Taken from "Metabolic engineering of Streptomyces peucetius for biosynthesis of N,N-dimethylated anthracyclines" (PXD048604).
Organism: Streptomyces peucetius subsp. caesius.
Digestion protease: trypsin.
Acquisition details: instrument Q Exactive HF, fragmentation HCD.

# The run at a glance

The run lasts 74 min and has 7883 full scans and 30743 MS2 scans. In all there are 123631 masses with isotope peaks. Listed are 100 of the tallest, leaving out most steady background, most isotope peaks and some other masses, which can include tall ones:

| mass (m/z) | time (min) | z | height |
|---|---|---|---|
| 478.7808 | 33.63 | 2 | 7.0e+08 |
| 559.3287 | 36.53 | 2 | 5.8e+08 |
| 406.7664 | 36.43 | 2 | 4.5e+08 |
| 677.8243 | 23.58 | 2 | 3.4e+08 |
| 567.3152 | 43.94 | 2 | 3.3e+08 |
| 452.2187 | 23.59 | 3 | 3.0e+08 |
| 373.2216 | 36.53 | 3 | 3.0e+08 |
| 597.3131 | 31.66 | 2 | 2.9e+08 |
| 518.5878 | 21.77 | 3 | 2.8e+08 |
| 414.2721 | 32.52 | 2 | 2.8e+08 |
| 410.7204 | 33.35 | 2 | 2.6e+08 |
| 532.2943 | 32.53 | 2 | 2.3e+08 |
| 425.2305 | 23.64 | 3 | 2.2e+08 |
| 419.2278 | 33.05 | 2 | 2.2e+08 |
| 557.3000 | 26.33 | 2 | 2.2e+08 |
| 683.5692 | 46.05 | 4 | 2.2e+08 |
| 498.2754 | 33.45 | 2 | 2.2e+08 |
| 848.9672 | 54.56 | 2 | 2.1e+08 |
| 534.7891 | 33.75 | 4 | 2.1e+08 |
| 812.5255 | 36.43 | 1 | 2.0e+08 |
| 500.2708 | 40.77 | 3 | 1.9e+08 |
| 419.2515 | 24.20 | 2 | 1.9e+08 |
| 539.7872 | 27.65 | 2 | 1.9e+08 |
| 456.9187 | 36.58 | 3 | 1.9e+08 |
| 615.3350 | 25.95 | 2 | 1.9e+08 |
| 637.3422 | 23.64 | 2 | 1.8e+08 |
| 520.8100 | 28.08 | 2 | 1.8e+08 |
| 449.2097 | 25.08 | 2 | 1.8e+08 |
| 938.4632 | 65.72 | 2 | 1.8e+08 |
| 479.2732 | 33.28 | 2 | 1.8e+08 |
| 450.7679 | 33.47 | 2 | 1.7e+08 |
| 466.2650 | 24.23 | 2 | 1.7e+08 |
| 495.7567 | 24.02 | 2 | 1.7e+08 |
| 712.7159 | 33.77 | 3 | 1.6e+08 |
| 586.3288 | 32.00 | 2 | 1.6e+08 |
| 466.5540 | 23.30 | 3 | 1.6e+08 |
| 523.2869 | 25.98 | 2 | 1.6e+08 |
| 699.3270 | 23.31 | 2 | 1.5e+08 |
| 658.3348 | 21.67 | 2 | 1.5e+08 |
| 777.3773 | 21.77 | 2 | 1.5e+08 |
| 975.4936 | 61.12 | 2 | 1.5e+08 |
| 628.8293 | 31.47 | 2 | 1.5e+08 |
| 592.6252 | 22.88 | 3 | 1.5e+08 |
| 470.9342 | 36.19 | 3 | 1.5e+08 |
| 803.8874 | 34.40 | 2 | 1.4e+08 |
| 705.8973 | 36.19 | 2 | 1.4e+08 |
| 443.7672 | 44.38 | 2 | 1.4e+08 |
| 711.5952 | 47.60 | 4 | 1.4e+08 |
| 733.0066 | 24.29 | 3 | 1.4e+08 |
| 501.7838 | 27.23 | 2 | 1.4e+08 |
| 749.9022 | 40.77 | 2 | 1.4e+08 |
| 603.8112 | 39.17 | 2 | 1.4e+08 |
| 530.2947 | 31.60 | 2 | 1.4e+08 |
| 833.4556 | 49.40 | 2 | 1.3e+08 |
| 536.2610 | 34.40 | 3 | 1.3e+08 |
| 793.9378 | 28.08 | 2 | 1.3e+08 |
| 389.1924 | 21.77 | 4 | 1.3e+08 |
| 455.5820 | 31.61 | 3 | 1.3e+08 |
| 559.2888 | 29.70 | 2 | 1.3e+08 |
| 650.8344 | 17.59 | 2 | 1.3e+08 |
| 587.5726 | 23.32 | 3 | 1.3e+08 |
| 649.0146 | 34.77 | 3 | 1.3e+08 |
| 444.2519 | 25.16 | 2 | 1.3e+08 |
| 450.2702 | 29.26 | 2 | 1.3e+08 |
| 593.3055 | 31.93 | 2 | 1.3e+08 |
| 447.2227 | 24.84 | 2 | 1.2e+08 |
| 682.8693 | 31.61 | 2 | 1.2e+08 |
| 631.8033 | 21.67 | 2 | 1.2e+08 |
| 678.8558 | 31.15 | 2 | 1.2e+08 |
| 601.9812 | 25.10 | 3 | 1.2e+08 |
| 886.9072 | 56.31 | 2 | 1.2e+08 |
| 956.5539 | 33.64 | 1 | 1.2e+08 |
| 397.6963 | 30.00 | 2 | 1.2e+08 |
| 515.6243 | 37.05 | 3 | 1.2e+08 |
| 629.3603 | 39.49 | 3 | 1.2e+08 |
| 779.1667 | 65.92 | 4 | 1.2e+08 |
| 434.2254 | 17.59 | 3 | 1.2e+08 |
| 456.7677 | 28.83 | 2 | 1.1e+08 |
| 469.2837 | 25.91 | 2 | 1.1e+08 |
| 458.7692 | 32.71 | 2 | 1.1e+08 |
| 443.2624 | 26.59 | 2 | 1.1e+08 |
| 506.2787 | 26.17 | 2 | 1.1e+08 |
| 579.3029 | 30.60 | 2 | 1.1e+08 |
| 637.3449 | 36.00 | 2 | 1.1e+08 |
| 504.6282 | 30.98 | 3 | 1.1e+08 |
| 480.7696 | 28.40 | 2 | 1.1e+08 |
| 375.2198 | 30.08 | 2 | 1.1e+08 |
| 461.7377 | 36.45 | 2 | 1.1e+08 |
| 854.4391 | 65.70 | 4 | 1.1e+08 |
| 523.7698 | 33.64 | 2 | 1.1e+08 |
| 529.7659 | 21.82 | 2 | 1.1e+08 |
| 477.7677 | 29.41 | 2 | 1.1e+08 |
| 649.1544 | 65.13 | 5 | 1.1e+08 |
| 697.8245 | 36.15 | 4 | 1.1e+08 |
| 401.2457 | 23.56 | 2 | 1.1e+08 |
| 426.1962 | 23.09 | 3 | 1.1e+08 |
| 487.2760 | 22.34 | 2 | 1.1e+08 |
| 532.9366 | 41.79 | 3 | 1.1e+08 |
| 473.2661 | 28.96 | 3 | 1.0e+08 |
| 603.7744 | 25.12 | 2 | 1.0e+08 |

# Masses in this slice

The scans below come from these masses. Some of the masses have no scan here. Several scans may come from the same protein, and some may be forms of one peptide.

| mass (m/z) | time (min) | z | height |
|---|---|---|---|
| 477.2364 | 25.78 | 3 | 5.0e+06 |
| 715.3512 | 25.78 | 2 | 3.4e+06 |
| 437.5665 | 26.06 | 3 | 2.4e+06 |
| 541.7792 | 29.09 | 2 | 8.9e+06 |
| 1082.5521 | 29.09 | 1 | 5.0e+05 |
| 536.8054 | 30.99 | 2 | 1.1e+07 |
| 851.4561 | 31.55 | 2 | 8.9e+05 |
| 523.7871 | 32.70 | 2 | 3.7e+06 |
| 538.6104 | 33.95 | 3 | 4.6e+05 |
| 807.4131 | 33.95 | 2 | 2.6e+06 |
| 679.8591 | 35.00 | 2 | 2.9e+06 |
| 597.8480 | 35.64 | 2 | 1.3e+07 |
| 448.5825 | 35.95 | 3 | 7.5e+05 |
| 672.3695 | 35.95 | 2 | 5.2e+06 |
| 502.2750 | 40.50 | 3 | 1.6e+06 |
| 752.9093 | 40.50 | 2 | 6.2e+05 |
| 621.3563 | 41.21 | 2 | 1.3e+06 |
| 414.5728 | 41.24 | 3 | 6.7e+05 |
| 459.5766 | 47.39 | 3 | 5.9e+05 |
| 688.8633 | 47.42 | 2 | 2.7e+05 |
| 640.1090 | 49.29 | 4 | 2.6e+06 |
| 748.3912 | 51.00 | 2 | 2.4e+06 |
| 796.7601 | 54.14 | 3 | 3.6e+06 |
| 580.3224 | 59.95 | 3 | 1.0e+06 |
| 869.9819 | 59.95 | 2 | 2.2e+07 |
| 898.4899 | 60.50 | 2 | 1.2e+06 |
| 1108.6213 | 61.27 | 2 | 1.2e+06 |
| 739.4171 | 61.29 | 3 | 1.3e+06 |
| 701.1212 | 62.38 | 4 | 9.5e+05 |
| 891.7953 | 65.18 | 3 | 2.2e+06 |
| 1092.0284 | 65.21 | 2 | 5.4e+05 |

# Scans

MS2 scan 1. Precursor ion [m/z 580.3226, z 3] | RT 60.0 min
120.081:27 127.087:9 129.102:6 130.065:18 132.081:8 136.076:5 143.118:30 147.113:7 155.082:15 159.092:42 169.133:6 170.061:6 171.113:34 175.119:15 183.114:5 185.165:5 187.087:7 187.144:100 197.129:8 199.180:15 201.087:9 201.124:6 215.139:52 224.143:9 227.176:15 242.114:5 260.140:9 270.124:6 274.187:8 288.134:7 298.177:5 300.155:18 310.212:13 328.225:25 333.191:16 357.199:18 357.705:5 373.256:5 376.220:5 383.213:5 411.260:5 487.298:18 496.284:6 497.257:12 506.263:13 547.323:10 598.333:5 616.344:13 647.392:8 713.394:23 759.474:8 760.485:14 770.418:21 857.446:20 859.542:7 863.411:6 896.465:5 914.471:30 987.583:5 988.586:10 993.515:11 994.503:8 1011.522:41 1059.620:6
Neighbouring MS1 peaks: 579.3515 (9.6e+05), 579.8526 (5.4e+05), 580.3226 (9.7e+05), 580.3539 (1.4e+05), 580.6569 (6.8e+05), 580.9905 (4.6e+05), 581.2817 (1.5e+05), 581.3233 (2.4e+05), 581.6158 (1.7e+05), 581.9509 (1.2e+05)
Interpreted peaks: 187.144 a2 | 215.139 b2 | 159.092 imm. W | 1011.522 y10 | 914.471 y9 | 328.225 b3 | 713.394 y6 | 770.418 y7 | 857.446 y8 | 487.298 y4 | 357.199 y6 2+ | 175.119 y1 | 155.082 internal-PG | 227.176 internal-LL | 199.180 internal-LL-CO | 616.344 y5 | 506.263 y10 2+ | 310.212 b3-H2O | 497.257 y10-H2O 2+ | 993.515 y10-H2O | 260.140 internal-TW-CO | 127.087 internal-PG-CO | 197.129 b2-H2O | 994.503 y10-NH3 | 274.187 y2 | 288.134 internal-TW | 270.124 internal-TW-H2O | 373.256 y3 | 598.333 y5-H2O | 896.465 y9-H2O | 242.114 internal-PGS
Candidate: TLLITWPGSGPENVVR
Estimated probability: 99%
Competing matches: none close
Likely also present: VAEVLVTLWK, 2+, precursor 579.35. Ions: 147.113 y1 | 171.113 b2 | 300.155 b3 | 333.191 y2 | 547.323 y4 | 759.474 y6 | 987.583 y8

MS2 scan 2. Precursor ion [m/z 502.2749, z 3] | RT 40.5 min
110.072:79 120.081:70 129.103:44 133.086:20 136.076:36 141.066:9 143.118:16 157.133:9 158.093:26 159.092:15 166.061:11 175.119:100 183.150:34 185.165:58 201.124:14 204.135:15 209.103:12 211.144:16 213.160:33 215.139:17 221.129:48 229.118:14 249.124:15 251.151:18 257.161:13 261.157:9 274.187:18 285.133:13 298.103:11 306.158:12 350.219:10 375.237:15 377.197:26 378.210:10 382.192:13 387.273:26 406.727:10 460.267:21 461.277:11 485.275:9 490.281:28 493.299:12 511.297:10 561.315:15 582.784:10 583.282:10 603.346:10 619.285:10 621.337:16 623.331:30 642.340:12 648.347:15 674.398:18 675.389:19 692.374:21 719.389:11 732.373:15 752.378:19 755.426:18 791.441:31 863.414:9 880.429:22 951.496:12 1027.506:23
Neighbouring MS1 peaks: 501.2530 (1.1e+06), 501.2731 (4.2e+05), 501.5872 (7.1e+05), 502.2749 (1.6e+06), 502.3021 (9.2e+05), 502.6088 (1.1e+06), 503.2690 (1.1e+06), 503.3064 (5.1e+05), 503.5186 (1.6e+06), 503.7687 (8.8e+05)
Interpreted peaks: 175.119 y1 | 110.072 imm. H | 120.081 imm. F | 136.076 imm. Y | 623.331 y4 | 158.093 y1-NH3 | 1027.506 y7 | 880.429 y6 | 460.267 y3 | 752.378 y5 | 274.187 y2 | 211.144 b2-NH3 | 159.092 imm. W | 257.161 y2-NH3 | 350.219 internal-VIH | 583.282 y8 2+ isotope | 582.784 y8 2+ | 863.414 y6-NH3
Candidate: KVIHFQEYWVR
Estimated probability: 99%
Competing matches: none close

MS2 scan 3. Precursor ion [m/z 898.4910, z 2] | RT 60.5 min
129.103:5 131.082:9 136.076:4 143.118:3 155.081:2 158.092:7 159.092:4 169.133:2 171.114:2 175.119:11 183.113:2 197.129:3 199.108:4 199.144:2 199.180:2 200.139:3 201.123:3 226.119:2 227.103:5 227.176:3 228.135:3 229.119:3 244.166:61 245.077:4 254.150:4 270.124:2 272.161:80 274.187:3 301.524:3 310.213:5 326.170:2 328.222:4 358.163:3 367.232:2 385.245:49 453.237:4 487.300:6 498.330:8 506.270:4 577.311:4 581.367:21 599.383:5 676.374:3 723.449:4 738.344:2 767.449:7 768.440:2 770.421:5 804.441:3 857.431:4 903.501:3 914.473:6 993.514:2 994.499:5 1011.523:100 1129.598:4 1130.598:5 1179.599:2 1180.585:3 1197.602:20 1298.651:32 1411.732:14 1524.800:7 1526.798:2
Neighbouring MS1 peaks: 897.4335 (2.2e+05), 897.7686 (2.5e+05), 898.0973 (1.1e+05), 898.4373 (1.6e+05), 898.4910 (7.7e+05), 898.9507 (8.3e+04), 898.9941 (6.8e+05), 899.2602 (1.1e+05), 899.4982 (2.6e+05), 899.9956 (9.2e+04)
Relative to scan 1, this peptide measures about 57.02 Da heavier. Shared peaks include scan 1's y1, y2, y4, y7, y9, y10 and y10 2+. Shifted by that mass: that scan's b2 to 272.161, b3 to 385.245.
Interpreted peaks: 1011.523 y10 | 272.161 b2 | 244.166 a2 | 385.245 b3 | 1298.651 y12 | 581.367 b5-H2O | 1197.602 y11 | 1411.732 y13 | 175.119 y1 | 131.082 a1 | 498.330 b4 | 158.092 y1-NH3 | 767.449 b6-H2O | 487.300 y4 | 914.473 y9 | 227.103 internal-PE | 770.421 y7 | 599.383 b5 | 994.499 y10-NH3 | 310.213 internal-LIT-H2O | 254.150 b2-H2O | 199.108 internal-PE-CO | 328.222 internal-LIT | 506.270 y10 2+ | 159.092 imm. W | 274.187 y2 | 227.176 internal-LL | 1180.585 y11-NH3 | 199.180 internal-LL-CO | 1179.599 y11-H2O | 367.232 b3-H2O | 155.081 internal-PG | 993.514 y10-H2O | 199.144 internal-VV
Candidate: [Carbamidomethyl]-TLLITWPGSGPENVVR
Estimated probability: 65%
Competing matches: none close

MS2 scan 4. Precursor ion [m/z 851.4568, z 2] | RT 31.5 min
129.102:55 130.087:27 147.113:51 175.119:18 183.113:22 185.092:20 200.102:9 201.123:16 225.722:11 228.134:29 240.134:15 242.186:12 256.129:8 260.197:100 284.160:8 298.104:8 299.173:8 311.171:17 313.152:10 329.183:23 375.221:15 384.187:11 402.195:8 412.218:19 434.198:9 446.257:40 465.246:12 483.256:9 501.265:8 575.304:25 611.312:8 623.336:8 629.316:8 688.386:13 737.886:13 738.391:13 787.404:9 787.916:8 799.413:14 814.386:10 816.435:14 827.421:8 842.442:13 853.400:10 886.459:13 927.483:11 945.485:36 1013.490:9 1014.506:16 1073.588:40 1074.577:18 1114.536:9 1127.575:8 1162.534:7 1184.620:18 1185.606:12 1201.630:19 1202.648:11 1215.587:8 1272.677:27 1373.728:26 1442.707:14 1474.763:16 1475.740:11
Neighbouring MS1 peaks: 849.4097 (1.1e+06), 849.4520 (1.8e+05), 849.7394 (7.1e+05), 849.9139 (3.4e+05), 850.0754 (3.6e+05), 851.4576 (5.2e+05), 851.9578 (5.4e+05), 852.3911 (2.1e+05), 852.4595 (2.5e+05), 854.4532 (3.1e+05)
Interpreted peaks: 260.197 y2 | 129.102 y1-H2O | 147.113 y1 | 1073.588 y9 | 446.257 y4 | 945.485 y8 | 228.134 b3 | 1272.677 y11 | 130.087 y1-NH3 | 1373.728 y12 | 575.304 y5 | 329.183 b4 | 183.113 internal-VT-H2O | 412.218 b5-H2O | 1201.630 y10 | 1184.620 y10-NH3 | 311.171 b4-H2O | 1014.506 b10 | 1474.763 y13 | 201.123 internal-VT | 375.221 y3 | 816.435 y7 | 1442.707 b14 | 799.413 y7-NH3 | 688.386 y6 | 738.391 y13 2+ isotope | 886.459 b9 | 842.442 precursor-H2O 2+ | 737.886 y13 2+ | 242.186 y2-H2O | 927.483 y8-H2O | 200.102 internal-AQ | 483.256 b6-H2O | 501.265 b6 | 402.195 internal-TTAQ | 611.312 b7-H2O | 629.316 b7
Candidate: GAVTTAQKEQIEADLK
Estimated probability: 99%
Competing matches: none close

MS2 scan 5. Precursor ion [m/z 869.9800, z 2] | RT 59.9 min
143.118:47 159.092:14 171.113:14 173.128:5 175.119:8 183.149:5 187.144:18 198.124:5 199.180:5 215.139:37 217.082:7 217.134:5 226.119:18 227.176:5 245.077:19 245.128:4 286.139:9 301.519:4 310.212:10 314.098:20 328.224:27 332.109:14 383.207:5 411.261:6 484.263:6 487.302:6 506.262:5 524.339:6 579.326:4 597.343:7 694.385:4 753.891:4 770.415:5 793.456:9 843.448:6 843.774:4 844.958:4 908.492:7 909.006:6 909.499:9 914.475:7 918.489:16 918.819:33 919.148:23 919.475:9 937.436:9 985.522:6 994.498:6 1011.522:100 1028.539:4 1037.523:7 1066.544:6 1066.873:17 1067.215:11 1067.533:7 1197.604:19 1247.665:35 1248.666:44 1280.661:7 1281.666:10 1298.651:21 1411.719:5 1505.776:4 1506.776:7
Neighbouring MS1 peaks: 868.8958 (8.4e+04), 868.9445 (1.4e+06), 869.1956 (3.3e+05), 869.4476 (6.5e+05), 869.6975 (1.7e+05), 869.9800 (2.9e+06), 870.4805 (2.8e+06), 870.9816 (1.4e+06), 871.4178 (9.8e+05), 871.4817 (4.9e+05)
Same neutral mass as scan 1, in a different charge state and at about the same time. The peaks in common include that scan's b2, b3, y1, y4, y7, y9, y10 and y10 2+.
Interpreted peaks: 1011.522 y10 | 215.139 b2 | 328.224 b3 | 1298.651 y12 | 1197.604 y11 | 187.144 a2 | 159.092 imm. W | 310.212 b3-H2O | 175.119 y1 | 914.475 y9 | 994.498 y10-NH3 | 487.302 y4 | 506.262 y10 2+ | 770.415 y7
Candidate: TLLITWPGSGPENVVR
Estimated probability: 99%
Competing matches: none close

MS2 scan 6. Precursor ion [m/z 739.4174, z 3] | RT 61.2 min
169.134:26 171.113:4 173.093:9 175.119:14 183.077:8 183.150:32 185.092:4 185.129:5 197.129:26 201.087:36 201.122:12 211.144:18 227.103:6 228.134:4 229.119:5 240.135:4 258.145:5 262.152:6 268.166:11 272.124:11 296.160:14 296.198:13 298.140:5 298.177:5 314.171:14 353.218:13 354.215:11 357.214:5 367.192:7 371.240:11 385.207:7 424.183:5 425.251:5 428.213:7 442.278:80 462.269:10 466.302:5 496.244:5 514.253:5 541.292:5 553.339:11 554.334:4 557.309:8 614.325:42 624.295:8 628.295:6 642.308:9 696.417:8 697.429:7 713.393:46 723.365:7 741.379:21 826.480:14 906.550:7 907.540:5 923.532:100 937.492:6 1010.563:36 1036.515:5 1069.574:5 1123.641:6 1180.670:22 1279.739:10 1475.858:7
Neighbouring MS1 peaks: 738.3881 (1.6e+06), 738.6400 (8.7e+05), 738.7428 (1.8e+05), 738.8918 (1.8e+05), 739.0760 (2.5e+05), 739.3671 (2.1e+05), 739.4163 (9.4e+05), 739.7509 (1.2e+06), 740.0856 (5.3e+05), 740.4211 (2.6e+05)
Interpreted peaks: 923.532 y9 | 442.278 y4 | 713.393 y7 | 614.325 y6 | 1010.563 y10 | 201.087 b2 | 183.150 internal-PI-CO | 197.129 internal-VP | 169.134 internal-VP-CO | 1180.670 y12 | 741.379 b8 | 211.144 internal-PI | 314.171 b3 | 296.160 b3-H2O | 175.119 y1 | 826.480 y8 | 296.198 internal-VPV | 353.218 internal-GVPV | 201.122 internal-LS | 354.215 y3-NH3 | 553.339 internal-PVVGLS | 371.240 y3 | 268.166 internal-APV | 272.124 internal-AEA | 1279.739 y13 | 462.269 y9 2+ | 642.308 b7 | 173.093 a2 | 557.309 y5 | 183.077 b2-H2O | 624.295 b7-H2O | 723.365 b8-H2O | 1475.858 y15 | 385.207 b4 | 937.492 b10 | 1123.641 y11 | 466.302 internal-PVVGL | 185.129 internal-AI | 298.177 internal-LSP | 357.214 a4 | 425.251 y4-NH3 | 496.244 b5-H2O | 258.145 internal-GLS | 514.253 b5 | 228.134 internal-AGV | 185.092 internal-SP | 171.113 internal-GL | 240.135 internal-GLS-H2O
Candidate: EAIAEAGVPVVGLSPIVGDAPVR
Estimated probability: 99%
Competing matches: none close

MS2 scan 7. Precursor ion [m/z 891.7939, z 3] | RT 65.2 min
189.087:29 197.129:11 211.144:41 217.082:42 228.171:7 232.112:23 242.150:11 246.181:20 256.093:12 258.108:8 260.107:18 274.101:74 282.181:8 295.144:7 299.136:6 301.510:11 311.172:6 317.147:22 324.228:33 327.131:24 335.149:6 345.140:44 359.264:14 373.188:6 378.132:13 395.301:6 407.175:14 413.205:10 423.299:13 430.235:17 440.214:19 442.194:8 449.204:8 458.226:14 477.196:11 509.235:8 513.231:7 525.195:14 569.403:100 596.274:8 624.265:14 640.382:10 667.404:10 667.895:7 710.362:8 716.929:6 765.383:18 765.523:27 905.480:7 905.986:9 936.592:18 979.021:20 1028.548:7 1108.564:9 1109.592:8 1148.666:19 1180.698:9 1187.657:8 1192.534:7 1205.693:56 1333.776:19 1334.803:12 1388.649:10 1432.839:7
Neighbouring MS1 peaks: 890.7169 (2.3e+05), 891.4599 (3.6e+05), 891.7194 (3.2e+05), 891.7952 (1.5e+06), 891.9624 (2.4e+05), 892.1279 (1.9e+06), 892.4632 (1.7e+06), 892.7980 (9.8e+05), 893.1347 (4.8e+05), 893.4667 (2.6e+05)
Interpreted peaks: 569.403 y5 | 274.101 b3 | 1205.693 y12 | 345.140 b4 | 217.082 b2 | 211.144 internal-PL | 324.228 internal-PLI | 189.087 a2 | 765.523 y7 | 327.131 b4-H2O | 232.112 internal-C[Carbamidomethyl]V-CO | 317.147 a4 | 979.021 y18 2+ | 246.181 y2 | 1333.776 y13 | 440.214 b5-H2O | 1148.666 y11 | 260.107 internal-C[Carbamidomethyl]V | 936.592 y9 | 458.226 b5 | 407.175 internal-C[Carbamidomethyl]VF | 359.264 y3 | 525.195 internal-FFDD | 423.299 internal-VPLI | 378.132 internal-FDD | 256.093 b3-H2O | 197.129 internal-PV | 242.150 internal-GAL | 477.196 internal-FDDV | 667.404 y13 2+ | 905.986 y17 2+ isotope | 1108.564 y20 2+ | 509.235 internal-VFFD | 258.108 internal-EGA | 1187.657 y12-H2O | 228.171 y2-H2O | 295.144 internal-FF | 1432.839 y14 | 1028.548 y19 2+ | 905.480 y17 2+ | 373.188 internal-LC[Carbamidomethyl]V | 716.929 y14 2+ | 311.172 internal-NPV
Candidate: SEGALC[Carbamidomethyl]VFFDDVKGPDGNPVPLIVK
Estimated probability: 99%
Competing matches: none close

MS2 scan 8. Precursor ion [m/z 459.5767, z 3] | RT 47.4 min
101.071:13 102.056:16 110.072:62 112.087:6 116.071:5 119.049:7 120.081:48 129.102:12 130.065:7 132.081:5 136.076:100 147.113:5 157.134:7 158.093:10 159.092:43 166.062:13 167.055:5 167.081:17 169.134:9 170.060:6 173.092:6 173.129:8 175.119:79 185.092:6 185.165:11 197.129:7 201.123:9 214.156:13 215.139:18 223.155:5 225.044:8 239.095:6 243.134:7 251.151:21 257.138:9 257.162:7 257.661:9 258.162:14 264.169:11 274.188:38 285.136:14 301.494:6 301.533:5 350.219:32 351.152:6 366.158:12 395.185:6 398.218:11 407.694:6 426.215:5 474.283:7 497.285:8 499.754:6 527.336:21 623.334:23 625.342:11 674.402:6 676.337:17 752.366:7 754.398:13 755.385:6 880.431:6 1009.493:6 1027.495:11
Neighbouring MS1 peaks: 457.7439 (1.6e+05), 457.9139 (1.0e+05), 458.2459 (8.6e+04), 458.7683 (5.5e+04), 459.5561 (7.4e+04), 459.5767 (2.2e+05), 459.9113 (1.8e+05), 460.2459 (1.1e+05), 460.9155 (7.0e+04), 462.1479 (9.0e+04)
Against scan 2, this peptide measures about 128.09 Da lighter. Shared peaks include scan 2's y1, y2, y4, y5, y6 and y7.
Interpreted peaks: 136.076 imm. Y | 175.119 y1 | 110.072 imm. H | 120.081 imm. F | 159.092 imm. W | 274.188 y2 | 350.219 b3 | 623.334 y4 | 251.151 internal-IH | 102.056 imm. E | 285.136 internal-HF | 101.071 imm. Q | 754.398 b6 | 625.342 b5 | 398.218 internal-IHF | 1027.495 y7 | 185.165 a2 | 158.093 y1-NH3 | 257.138 internal-HF-CO | 497.285 b4 | 752.366 y5 | 257.162 y2-NH3 | 880.431 y6 | 1009.493 y7-H2O | 112.087 imm. R-NH3 | 223.155 internal-IH-CO
Candidate: VIHFQEYWVR
Estimated probability: 99%
Competing matches: none close

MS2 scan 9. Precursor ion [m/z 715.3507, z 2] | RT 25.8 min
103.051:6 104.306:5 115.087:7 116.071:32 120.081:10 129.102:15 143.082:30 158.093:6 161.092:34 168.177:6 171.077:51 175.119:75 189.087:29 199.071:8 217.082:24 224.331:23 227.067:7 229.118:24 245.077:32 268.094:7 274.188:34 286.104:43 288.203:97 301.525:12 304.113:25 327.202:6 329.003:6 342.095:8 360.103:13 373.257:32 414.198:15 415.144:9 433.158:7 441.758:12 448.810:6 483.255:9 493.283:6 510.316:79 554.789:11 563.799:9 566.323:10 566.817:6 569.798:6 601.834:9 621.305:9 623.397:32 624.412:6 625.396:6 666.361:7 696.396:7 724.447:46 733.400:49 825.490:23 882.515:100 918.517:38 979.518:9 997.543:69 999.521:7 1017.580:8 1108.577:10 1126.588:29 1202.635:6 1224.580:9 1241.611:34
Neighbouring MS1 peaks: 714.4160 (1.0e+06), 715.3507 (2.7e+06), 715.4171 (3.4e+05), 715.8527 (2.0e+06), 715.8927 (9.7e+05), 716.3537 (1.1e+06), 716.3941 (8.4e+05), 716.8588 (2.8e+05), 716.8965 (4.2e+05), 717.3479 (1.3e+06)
Interpreted peaks: 882.515 y8 | 510.316 y4 | 175.119 y1 | 997.543 y9 | 171.077 b2-H2O | 724.447 y6 | 286.104 b3-H2O | 1241.611 y11 | 274.188 y2 | 161.092 a2 | 373.257 y3 | 623.397 y5 | 245.077 internal-DE | 1126.588 y10 | 189.087 b2 | 304.113 b3 | 217.082 internal-TD | 825.490 y7 | 360.103 internal-DED | 441.758 y8 2+ | 554.789 y10-H2O 2+ | 1108.577 y10-H2O | 621.305 y11 2+ | 979.518 y9-H2O | 1224.580 y11-NH3 | 563.799 y10 2+ | 415.144 b4-H2O | 199.071 internal-TD-H2O | 342.095 internal-DED-H2O | 433.158 b4 | 227.067 internal-DE-H2O | 158.093 y1-NH3 | 493.283 y4-NH3
Candidate: STDEDGTTIHVVR
Estimated probability: 99%
Competing matches: none close

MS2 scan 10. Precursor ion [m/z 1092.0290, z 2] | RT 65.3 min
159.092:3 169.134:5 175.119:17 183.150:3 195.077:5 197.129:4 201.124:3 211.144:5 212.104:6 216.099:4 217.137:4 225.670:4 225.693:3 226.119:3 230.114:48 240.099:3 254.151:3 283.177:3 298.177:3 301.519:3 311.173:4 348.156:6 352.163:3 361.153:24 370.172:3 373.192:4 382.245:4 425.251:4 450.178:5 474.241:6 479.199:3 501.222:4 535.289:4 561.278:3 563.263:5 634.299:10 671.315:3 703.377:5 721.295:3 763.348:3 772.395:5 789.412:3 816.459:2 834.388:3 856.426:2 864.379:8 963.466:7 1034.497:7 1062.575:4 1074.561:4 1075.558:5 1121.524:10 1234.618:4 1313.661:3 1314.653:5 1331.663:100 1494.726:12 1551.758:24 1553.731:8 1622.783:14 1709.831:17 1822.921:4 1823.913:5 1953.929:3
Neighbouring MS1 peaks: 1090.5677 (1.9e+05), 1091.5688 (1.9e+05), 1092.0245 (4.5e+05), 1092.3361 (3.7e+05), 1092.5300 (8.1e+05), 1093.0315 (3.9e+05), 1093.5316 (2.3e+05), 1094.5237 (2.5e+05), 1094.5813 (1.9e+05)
Interpreted peaks: 1331.663 y12 | 230.114 b2 | 1551.758 y14 | 361.153 b3 | 1709.831 y16 | 175.119 y1 | 1622.783 y15 | 1494.726 y13 | 1121.524 y10 | 634.299 y5 | 864.379 y7 | 1034.497 y9 | 963.466 y8 | 212.104 b2-H2O | 474.241 b4 | 563.263 y4 | 1823.913 y17 isotope | 450.178 y3 | 1314.653 y12-NH3 | 211.144 internal-PL | 1234.618 y11 | 1822.921 y17 | 216.099 internal-SAG | 373.192 internal-QML | 183.150 internal-PL-CO | 1313.661 y12-H2O | 834.388 b8-H2O | 201.124 internal-LS | 298.177 internal-PLS | 671.315 b7-H2O | 1953.929 y18 | 561.278 b5 | 763.348 y6
Candidate: TQMLSAGYPLSAVTEALC[Carbamidomethyl]DR
Estimated probability: 99%
Competing matches: none close

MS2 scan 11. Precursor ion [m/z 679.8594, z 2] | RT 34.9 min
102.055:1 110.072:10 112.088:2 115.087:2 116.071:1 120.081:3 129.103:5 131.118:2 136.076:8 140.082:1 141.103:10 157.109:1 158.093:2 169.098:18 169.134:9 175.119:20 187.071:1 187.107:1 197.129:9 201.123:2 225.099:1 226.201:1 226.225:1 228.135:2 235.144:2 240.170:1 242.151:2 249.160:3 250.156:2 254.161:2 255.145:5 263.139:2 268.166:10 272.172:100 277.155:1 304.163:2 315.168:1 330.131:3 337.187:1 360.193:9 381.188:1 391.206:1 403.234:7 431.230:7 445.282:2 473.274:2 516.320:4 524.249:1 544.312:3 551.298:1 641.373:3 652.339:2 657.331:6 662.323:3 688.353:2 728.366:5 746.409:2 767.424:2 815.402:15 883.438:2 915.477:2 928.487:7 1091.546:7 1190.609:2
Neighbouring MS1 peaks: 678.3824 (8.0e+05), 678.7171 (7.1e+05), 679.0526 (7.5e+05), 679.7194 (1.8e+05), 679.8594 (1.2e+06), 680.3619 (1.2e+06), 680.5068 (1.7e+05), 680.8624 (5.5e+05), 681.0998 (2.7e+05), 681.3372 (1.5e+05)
Interpreted peaks: 272.172 y2 | 175.119 y1 | 169.098 b2 | 815.402 y8 | 141.103 a2 | 268.166 b3 | 360.193 internal-PVY | 197.129 internal-PV | 169.134 internal-PV-CO | 136.076 imm. Y | 431.230 b4 | 1091.546 y10 | 928.487 y9 | 403.234 a4 | 657.331 y6 | 255.145 y2-NH3 | 728.366 y7 | 516.320 a5 | 249.160 internal-YI-CO | 544.312 b5 | 112.088 imm. R-NH3 | 473.274 internal-PVYI | 254.161 y2-H2O | 250.156 b3-H2O | 158.093 y1-NH3 | 1190.609 y11 | 201.123 internal-IS | 235.144 internal-VY-CO | 263.139 internal-VY | 228.135 internal-AGV | 240.170 a3 | 157.109 y1-H2O | 315.168 internal-SAGV | 277.155 internal-YI
Candidate: APVYISAGVNDPR
Estimated probability: 99%
Competing matches: none close

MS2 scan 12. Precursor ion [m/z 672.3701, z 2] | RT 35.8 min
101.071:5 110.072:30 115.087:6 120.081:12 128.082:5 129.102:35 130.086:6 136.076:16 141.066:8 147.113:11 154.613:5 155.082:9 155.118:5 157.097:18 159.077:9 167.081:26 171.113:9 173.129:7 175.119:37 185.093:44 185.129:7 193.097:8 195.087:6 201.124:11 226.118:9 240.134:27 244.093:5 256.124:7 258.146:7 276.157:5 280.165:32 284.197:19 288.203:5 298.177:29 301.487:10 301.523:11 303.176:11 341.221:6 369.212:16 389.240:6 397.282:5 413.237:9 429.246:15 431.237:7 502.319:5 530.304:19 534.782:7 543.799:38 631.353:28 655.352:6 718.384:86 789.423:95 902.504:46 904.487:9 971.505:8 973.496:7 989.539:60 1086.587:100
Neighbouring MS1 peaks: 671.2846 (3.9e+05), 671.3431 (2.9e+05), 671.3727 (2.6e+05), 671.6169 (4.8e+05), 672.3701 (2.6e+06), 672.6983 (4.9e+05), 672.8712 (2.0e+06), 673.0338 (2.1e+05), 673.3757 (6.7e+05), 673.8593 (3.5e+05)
Interpreted peaks: 1086.587 y10 | 789.423 y7 | 718.384 y6 | 989.539 y9 | 902.504 y8 | 185.093 internal-PS | 543.799 y10 2+ | 175.119 y1 | 280.165 internal-PSL-H2O | 298.177 internal-PSL | 631.353 y5 | 240.134 b3-H2O | 167.081 internal-PS-H2O | 530.304 y4 | 157.097 internal-PS-CO | 369.212 internal-PSLA | 303.176 y2 | 201.124 internal-SL | 159.077 b2 | 141.066 b2-H2O | 173.129 internal-SL-CO | 258.146 b3 | 431.237 y3 | 185.129 internal-LA | 101.071 imm. Q
Candidate: ASVPSLASTVQQR
Estimated probability: 99%
Competing matches: none close

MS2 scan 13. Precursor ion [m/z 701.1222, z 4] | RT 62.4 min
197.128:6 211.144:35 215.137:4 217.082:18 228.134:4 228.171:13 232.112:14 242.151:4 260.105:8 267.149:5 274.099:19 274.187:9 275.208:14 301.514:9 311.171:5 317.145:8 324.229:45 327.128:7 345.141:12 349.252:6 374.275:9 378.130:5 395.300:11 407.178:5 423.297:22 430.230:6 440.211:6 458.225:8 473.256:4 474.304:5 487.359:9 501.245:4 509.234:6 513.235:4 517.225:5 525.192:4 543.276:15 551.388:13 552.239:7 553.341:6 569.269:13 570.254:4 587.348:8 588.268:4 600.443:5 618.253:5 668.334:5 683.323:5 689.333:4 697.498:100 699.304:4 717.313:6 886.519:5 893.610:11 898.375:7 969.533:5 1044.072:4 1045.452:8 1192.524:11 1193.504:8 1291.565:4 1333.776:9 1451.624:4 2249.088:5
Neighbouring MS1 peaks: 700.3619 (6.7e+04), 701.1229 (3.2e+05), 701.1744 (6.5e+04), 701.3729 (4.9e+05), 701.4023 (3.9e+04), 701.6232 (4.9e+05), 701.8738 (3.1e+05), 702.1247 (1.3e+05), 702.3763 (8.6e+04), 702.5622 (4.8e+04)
Compared with scan 7, this peptide measures about 128.10 Da heavier. Shared peaks include scan 7's b2, b3, b4 and b5. Moved by the same mass: scan 7's y2 to 374.275 (y3 here), y3 to 487.359 (y4 here), y5 to 697.498 (y6 here), y7 to 893.610 (y8 here), y12 to 1333.776 (y13 here).
Interpreted peaks: 697.498 y6 | 324.229 internal-PLI | 211.144 internal-PL | 423.297 internal-VPLI | 274.099 b3 | 217.082 b2 | 275.208 y2 | 232.112 internal-C[Carbamidomethyl]V-CO | 551.388 internal-PLIVK | 228.171 internal-VK | 345.141 b4 | 893.610 y8 | 487.359 y4 | 374.275 y3 | 1333.776 y13 | 317.145 a4 | 260.105 internal-C[Carbamidomethyl]V | 458.225 b5 | 327.128 b4-H2O | 509.234 internal-VFFD | 440.211 b5-H2O | 430.230 a5 | 717.313 b7 | 197.128 internal-PV | 349.252 y6 2+ | 600.443 y5 | 378.130 internal-FDD | 618.253 b6 | 311.171 internal-NPV | 969.533 y18 2+ | 242.151 internal-GAL | 1451.624 b13-NH3 | 699.304 b7-H2O
Candidate: SEGALC[Carbamidomethyl]VFFDDVKGPDGNPVPLIVKK
Estimated probability: 99%
Competing matches: none close

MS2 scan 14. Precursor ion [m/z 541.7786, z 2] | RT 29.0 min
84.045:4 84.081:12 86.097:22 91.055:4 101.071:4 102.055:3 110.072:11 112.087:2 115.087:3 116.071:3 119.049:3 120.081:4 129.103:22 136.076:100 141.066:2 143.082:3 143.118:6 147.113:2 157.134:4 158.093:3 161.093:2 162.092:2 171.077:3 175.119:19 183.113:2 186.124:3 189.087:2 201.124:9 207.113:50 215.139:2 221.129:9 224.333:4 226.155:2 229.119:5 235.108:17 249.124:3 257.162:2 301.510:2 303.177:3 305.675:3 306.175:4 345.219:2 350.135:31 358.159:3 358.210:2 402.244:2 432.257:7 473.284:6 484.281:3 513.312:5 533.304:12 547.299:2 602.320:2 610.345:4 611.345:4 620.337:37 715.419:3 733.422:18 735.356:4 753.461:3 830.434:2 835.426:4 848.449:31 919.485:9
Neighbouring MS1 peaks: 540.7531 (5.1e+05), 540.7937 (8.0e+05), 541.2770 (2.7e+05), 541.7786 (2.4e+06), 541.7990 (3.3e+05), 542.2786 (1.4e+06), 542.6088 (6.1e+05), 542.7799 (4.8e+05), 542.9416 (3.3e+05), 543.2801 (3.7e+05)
Interpreted peaks: 136.076 imm. Y | 207.113 a2 | 620.337 y6 | 848.449 y8 | 350.135 b3 | 86.097 imm. L/I | 175.119 y1 | 733.422 y7 | 235.108 b2 | 533.304 y5 | 201.124 internal-LS | 919.485 y9 | 432.257 y4 | 229.119 internal-DL | 171.077 internal-ST-H2O | 158.093 y1-NH3 | 189.087 internal-ST | 183.113 internal-LS-H2O | 830.434 y8-H2O | 161.093 internal-ST-CO | 257.162 y2-NH3 | 112.087 imm. R-NH3 | 358.210 y7-H2O 2+ | 602.320 y6-H2O
Candidate: YADLSTSAVR
Estimated probability: 99%
Competing matches: none close

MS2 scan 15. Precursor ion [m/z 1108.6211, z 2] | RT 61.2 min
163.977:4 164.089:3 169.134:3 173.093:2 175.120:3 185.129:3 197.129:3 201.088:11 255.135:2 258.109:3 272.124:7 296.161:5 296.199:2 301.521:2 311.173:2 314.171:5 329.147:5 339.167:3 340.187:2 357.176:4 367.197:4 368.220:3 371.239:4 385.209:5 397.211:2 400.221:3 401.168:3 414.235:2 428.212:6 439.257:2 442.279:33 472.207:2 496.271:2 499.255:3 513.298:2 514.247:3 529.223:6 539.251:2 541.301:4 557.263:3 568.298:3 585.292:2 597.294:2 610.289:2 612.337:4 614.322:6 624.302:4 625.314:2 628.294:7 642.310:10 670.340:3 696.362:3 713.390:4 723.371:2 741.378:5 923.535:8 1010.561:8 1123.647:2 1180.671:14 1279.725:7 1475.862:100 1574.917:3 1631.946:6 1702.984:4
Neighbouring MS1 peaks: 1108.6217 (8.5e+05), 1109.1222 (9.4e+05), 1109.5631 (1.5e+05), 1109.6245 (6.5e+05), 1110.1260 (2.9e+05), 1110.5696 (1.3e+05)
Same neutral mass as scan 6, in a different charge state and at about the same time. Shared peaks include scan 6's y6, y7, y9, y10, y11, y12, y13 and y15.
Interpreted peaks: 1475.862 y15 | 442.279 y4 | 1180.671 y12 | 201.088 b2 | 642.310 b7 | 923.535 y9 | 1010.561 y10 | 272.124 internal-AEA | 1279.725 y13 | 614.322 y6 | 1631.946 y17 | 314.171 b3 | 385.209 b4 | 329.147 internal-AEAG | 296.161 b3-H2O | 741.378 b8 | 357.176 internal-EAGV | 367.197 b4-H2O | 624.302 b7-H2O | 371.239 y3 | 713.390 y7 | 1702.984 y18 | 514.247 b5 | 258.109 internal-EAG | 175.120 y1 | 185.129 internal-AI | 197.129 internal-VP | 1574.917 y16 | 169.134 internal-VP-CO | 696.362 y7-NH3 | 173.093 a2 | 723.371 b8-H2O | 296.199 internal-VPV | 1123.647 y11 | 597.294 y6-NH3 | 585.292 b6
Candidate: EAIAEAGVPVVGLSPIVGDAPVR
Estimated probability: 99%
Competing matches: none close

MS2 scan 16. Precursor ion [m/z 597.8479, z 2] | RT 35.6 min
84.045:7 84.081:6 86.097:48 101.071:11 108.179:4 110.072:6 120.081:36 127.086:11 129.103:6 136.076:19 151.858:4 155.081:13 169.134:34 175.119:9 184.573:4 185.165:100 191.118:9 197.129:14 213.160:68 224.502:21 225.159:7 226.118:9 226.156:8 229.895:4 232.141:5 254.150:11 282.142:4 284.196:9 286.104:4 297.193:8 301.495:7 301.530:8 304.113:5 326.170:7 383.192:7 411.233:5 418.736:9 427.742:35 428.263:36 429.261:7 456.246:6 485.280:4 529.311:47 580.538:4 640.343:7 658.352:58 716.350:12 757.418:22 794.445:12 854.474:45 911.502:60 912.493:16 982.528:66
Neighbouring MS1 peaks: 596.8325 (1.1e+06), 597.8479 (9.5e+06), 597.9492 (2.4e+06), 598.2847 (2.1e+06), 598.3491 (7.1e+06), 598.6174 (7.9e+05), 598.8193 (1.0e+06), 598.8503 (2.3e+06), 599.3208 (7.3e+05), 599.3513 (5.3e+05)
Interpreted peaks: 185.165 a2 | 213.160 b2 | 982.528 y10 | 911.502 y9 | 658.352 y6 | 86.097 imm. L/I | 529.311 y5 | 854.474 y8 | 428.263 y4 | 427.742 y8 2+ | 169.134 internal-PV-CO | 757.418 y7 | 197.129 internal-PV | 155.081 internal-GP | 127.086 internal-GP-CO | 254.150 internal-GPV | 175.119 y1 | 418.736 y8-H2O 2+ | 226.118 internal-AGP | 284.196 b3 | 383.192 internal-GPVE | 84.045 imm. E-H2O | 640.343 y6-H2O | 326.170 internal-PVE | 456.246 y9 2+ | 411.233 y4-NH3 | 232.141 y2
Candidate: VLAGPVETPVGR
Estimated probability: 99%
Competing matches: none close

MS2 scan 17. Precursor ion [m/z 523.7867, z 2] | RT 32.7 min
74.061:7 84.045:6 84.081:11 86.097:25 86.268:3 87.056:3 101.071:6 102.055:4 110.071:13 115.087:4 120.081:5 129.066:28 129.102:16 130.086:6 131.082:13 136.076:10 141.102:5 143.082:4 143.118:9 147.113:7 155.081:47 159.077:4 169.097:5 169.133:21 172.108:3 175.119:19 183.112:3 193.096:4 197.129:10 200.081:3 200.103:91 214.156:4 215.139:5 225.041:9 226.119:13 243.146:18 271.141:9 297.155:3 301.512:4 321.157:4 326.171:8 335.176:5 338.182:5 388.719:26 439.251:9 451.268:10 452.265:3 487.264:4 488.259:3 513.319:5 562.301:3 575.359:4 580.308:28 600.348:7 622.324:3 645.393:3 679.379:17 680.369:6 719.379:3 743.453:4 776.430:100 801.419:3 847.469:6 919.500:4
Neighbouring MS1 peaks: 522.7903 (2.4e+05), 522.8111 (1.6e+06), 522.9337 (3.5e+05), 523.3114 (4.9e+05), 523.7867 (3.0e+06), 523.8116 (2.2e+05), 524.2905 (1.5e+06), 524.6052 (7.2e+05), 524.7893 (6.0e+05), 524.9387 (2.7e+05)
Interpreted peaks: 776.430 y6 | 200.103 b3 | 129.066 b2 | 580.308 y4 | 388.719 y6 2+ | 86.097 imm. L/I | 169.133 internal-PV-CO | 175.119 y1 | 243.146 a4 | 679.379 y5 | 451.268 y3 | 197.129 internal-PV | 136.076 imm. Y | 271.141 b4 | 326.171 internal-PVE | 84.045 imm. E-H2O | 101.071 a2 | 847.469 y7 | 141.102 internal-AP-CO | 338.182 y2 | 169.097 internal-AP | 115.087 internal-AA-CO | 102.055 imm. E | 321.157 y2-NH3 | 143.082 internal-AA | 172.108 a3 | 297.155 internal-GAAP | 562.301 y4-H2O
Candidate: AGAAPVEIYR
Estimated probability: 99%
Competing matches: none close

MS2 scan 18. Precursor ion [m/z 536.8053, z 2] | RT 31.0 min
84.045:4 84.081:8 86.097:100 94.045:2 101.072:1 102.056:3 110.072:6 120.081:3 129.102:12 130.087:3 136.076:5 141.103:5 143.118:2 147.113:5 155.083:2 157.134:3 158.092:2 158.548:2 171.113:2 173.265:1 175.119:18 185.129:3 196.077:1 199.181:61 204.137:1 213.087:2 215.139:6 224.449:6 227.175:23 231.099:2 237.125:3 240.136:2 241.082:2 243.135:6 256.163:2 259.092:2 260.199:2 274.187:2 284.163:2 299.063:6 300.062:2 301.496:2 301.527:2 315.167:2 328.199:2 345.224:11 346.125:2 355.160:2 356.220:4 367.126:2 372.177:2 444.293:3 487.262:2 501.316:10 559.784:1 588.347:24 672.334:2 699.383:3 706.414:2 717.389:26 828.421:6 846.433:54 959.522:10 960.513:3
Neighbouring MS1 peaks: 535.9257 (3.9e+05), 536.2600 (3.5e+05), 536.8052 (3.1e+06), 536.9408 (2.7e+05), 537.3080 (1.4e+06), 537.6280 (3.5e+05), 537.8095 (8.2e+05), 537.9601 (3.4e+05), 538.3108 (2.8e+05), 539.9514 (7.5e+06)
Interpreted peaks: 86.097 imm. L/I | 199.181 a2 | 846.433 y8 | 717.389 y7 | 588.347 y6 | 227.175 b2 | 175.119 y1 | 345.224 y3 | 959.522 y9 | 501.316 y5 | 215.139 internal-LE-CO | 828.421 y8-H2O | 243.135 internal-LE | 84.045 imm. E-H2O | 356.220 b3 | 102.056 imm. E | 699.383 y7-H2O | 444.293 y4 | 259.092 internal-EE | 158.092 y1-NH3 | 241.082 internal-EE-H2O | 231.099 internal-EE-CO | 171.113 internal-VA | 328.199 y3-NH3 | 143.118 internal-VA-CO | 372.177 internal-LEE | 274.187 y2 | 346.125 internal-EES | 315.167 internal-SGVA
Candidate: ILEESGVAVR
Estimated probability: 85%
Competing matches: LLEESGVAVR, 15%
The sequence fits with Ile and with Leu.

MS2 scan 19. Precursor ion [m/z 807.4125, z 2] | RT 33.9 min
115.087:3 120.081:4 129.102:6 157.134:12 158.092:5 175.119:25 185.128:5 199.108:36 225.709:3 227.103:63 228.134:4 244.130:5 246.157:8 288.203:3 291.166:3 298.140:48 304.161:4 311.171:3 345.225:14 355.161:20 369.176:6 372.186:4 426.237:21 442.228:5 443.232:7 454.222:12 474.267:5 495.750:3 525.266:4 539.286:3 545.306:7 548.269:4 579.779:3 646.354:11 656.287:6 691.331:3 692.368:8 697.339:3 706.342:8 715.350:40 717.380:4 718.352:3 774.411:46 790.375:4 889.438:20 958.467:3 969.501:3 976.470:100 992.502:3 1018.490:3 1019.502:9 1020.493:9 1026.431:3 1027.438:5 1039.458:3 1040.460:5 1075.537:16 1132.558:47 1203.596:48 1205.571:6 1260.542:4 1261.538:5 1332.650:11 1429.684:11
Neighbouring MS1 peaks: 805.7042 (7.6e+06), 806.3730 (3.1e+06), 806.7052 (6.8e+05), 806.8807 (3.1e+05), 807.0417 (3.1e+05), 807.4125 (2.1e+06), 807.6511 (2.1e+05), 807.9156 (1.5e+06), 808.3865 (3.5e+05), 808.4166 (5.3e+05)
Interpreted peaks: 976.470 y10 | 227.103 internal-PE | 298.140 internal-PEA | 1203.596 y13 | 1132.558 y12 | 774.411 y8 | 715.350 y15 2+ | 199.108 internal-PE-CO | 175.119 y1 | 889.438 y9 | 355.161 internal-PEAG | 1075.537 y11 | 345.225 y3 | 157.134 a2 | 1332.650 y14 | 1429.684 y15 | 646.354 y6 | 706.342 y15-H2O 2+ | 246.157 y2 | 545.306 y5 | 244.130 internal-GVS | 474.267 y4 | 185.128 b2 | 158.092 y1-NH3 | 228.134 internal-AGV | 958.467 y10-H2O | 539.286 b6
Candidate: ALPEAGVSDGATAEVAR
Estimated probability: 99%
Competing matches: none close

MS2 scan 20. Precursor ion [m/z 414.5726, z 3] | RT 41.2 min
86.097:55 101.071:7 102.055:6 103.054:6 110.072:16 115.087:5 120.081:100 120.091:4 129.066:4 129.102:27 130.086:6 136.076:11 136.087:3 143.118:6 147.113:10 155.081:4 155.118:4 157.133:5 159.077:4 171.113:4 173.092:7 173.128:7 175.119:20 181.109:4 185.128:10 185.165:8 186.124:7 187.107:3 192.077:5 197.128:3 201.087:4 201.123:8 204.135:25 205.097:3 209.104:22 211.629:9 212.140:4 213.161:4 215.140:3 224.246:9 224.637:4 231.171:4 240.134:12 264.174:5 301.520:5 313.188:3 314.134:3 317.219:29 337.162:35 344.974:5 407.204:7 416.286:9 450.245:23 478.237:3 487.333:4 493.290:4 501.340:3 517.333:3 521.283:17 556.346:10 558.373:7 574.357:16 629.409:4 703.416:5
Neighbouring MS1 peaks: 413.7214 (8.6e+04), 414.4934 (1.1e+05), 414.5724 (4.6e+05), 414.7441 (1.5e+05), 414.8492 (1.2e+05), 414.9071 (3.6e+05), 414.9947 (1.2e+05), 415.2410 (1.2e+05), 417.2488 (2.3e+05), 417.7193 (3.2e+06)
Interpreted peaks: 120.081 imm. F | 86.097 imm. L/I | 337.162 b3 | 317.219 y3 | 129.102 y1-H2O | 204.135 y2 | 450.245 b4 | 209.104 b2 | 521.283 b5 | 110.072 imm. H | 574.357 y6 | 185.128 internal-LA | 147.113 y1 | 556.346 y6-H2O | 416.286 y4 | 185.165 internal-VL-CO | 201.123 internal-TV | 173.128 internal-TV-CO | 186.124 y2-H2O | 101.071 imm. Q | 143.118 internal-LG-CO | 130.086 y1-NH3 | 157.133 internal-LA-CO | 703.416 y7-H2O | 181.109 a2 | 213.161 internal-VL | 171.113 internal-LG | 493.290 a5 | 159.077 internal-GT | 313.188 internal-QLA | 517.333 y5 | 187.107 y2-NH3 | 205.097 internal-FG
Candidate: AHQLAFGTVLGK
Estimated probability: 99%
Competing matches: none close

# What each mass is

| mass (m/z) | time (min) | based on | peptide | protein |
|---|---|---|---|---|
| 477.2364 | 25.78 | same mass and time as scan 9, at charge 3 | STDEDGTTIHVVR | Prolyl oligopeptidase family serine peptidase (A0ABY6I915) |
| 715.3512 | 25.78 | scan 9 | STDEDGTTIHVVR | Prolyl oligopeptidase family serine peptidase (A0ABY6I915) |
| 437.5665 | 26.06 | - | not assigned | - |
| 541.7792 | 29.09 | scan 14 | YADLSTSAVR | argS |
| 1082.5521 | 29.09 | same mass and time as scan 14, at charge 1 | YADLSTSAVR | argS |
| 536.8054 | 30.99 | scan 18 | ILEESGVAVR | argS |
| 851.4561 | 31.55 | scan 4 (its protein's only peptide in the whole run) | GAVTTAQKEQIEADLK | ftsX (rests on one peptide) |
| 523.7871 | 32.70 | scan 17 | AGAAPVEIYR | Prolyl oligopeptidase family serine peptidase (A0ABY6I915) |
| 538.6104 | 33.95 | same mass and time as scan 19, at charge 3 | ALPEAGVSDGATAEVAR | - |
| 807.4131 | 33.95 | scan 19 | ALPEAGVSDGATAEVAR | - |
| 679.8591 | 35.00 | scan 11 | APVYISAGVNDPR | Prolyl oligopeptidase family serine peptidase (A0ABY6I915) |
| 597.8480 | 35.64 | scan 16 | VLAGPVETPVGR | - |
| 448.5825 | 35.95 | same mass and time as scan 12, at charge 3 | ASVPSLASTVQQR | argS |
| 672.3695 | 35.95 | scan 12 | ASVPSLASTVQQR | argS |
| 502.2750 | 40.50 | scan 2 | KVIHFQEYWVR | cofD |
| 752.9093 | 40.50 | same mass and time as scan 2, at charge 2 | KVIHFQEYWVR | cofD |
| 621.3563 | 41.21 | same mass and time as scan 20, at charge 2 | AHQLAFGTVLGK | argS |
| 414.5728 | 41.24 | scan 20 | AHQLAFGTVLGK | argS |
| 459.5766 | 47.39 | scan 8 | VIHFQEYWVR | cofD |
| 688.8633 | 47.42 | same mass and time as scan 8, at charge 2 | VIHFQEYWVR | cofD |
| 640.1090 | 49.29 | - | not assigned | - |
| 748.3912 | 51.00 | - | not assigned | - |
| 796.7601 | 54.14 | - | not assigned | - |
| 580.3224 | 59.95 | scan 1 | TLLITWPGSGPENVVR | - |
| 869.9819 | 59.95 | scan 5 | TLLITWPGSGPENVVR | - |
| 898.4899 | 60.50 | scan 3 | [Carbamidomethyl]-TLLITWPGSGPENVVR (uncertain) | - |
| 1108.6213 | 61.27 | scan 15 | EAIAEAGVPVVGLSPIVGDAPVR | cofD |
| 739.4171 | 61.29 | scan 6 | EAIAEAGVPVVGLSPIVGDAPVR | cofD |
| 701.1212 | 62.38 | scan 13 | SEGALC[Carbamidomethyl]VFFDDVKGPDGNPVPLIVKK | argS |
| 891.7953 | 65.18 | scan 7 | SEGALC[Carbamidomethyl]VFFDDVKGPDGNPVPLIVK | argS |
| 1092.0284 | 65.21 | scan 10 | TQMLSAGYPLSAVTEALC[Carbamidomethyl]DR | cofD |

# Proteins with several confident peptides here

- Scans 2, 6, 8, 10 and 15: 4 peptides of Phosphoenolpyruvate transferase (cofD, A0ABY6I6A1). These scans cover residues 103-122, 150-160 and 216-238 of its 318 residues.
- Scans 7, 12, 13, 14, 18 and 20: 6 peptides of Arginine--tRNA ligase (argS, A0ABY6ID67). These scans cover residues 2-14, 295-330, 388-399 and 457-466 of its 602 residues.
- Scans 9, 11 and 17: 3 peptides of Prolyl oligopeptidase family serine peptidase (OGH68_19880, A0ABY6I915). These scans cover residues 135-157 and 536-548 of its 607 residues.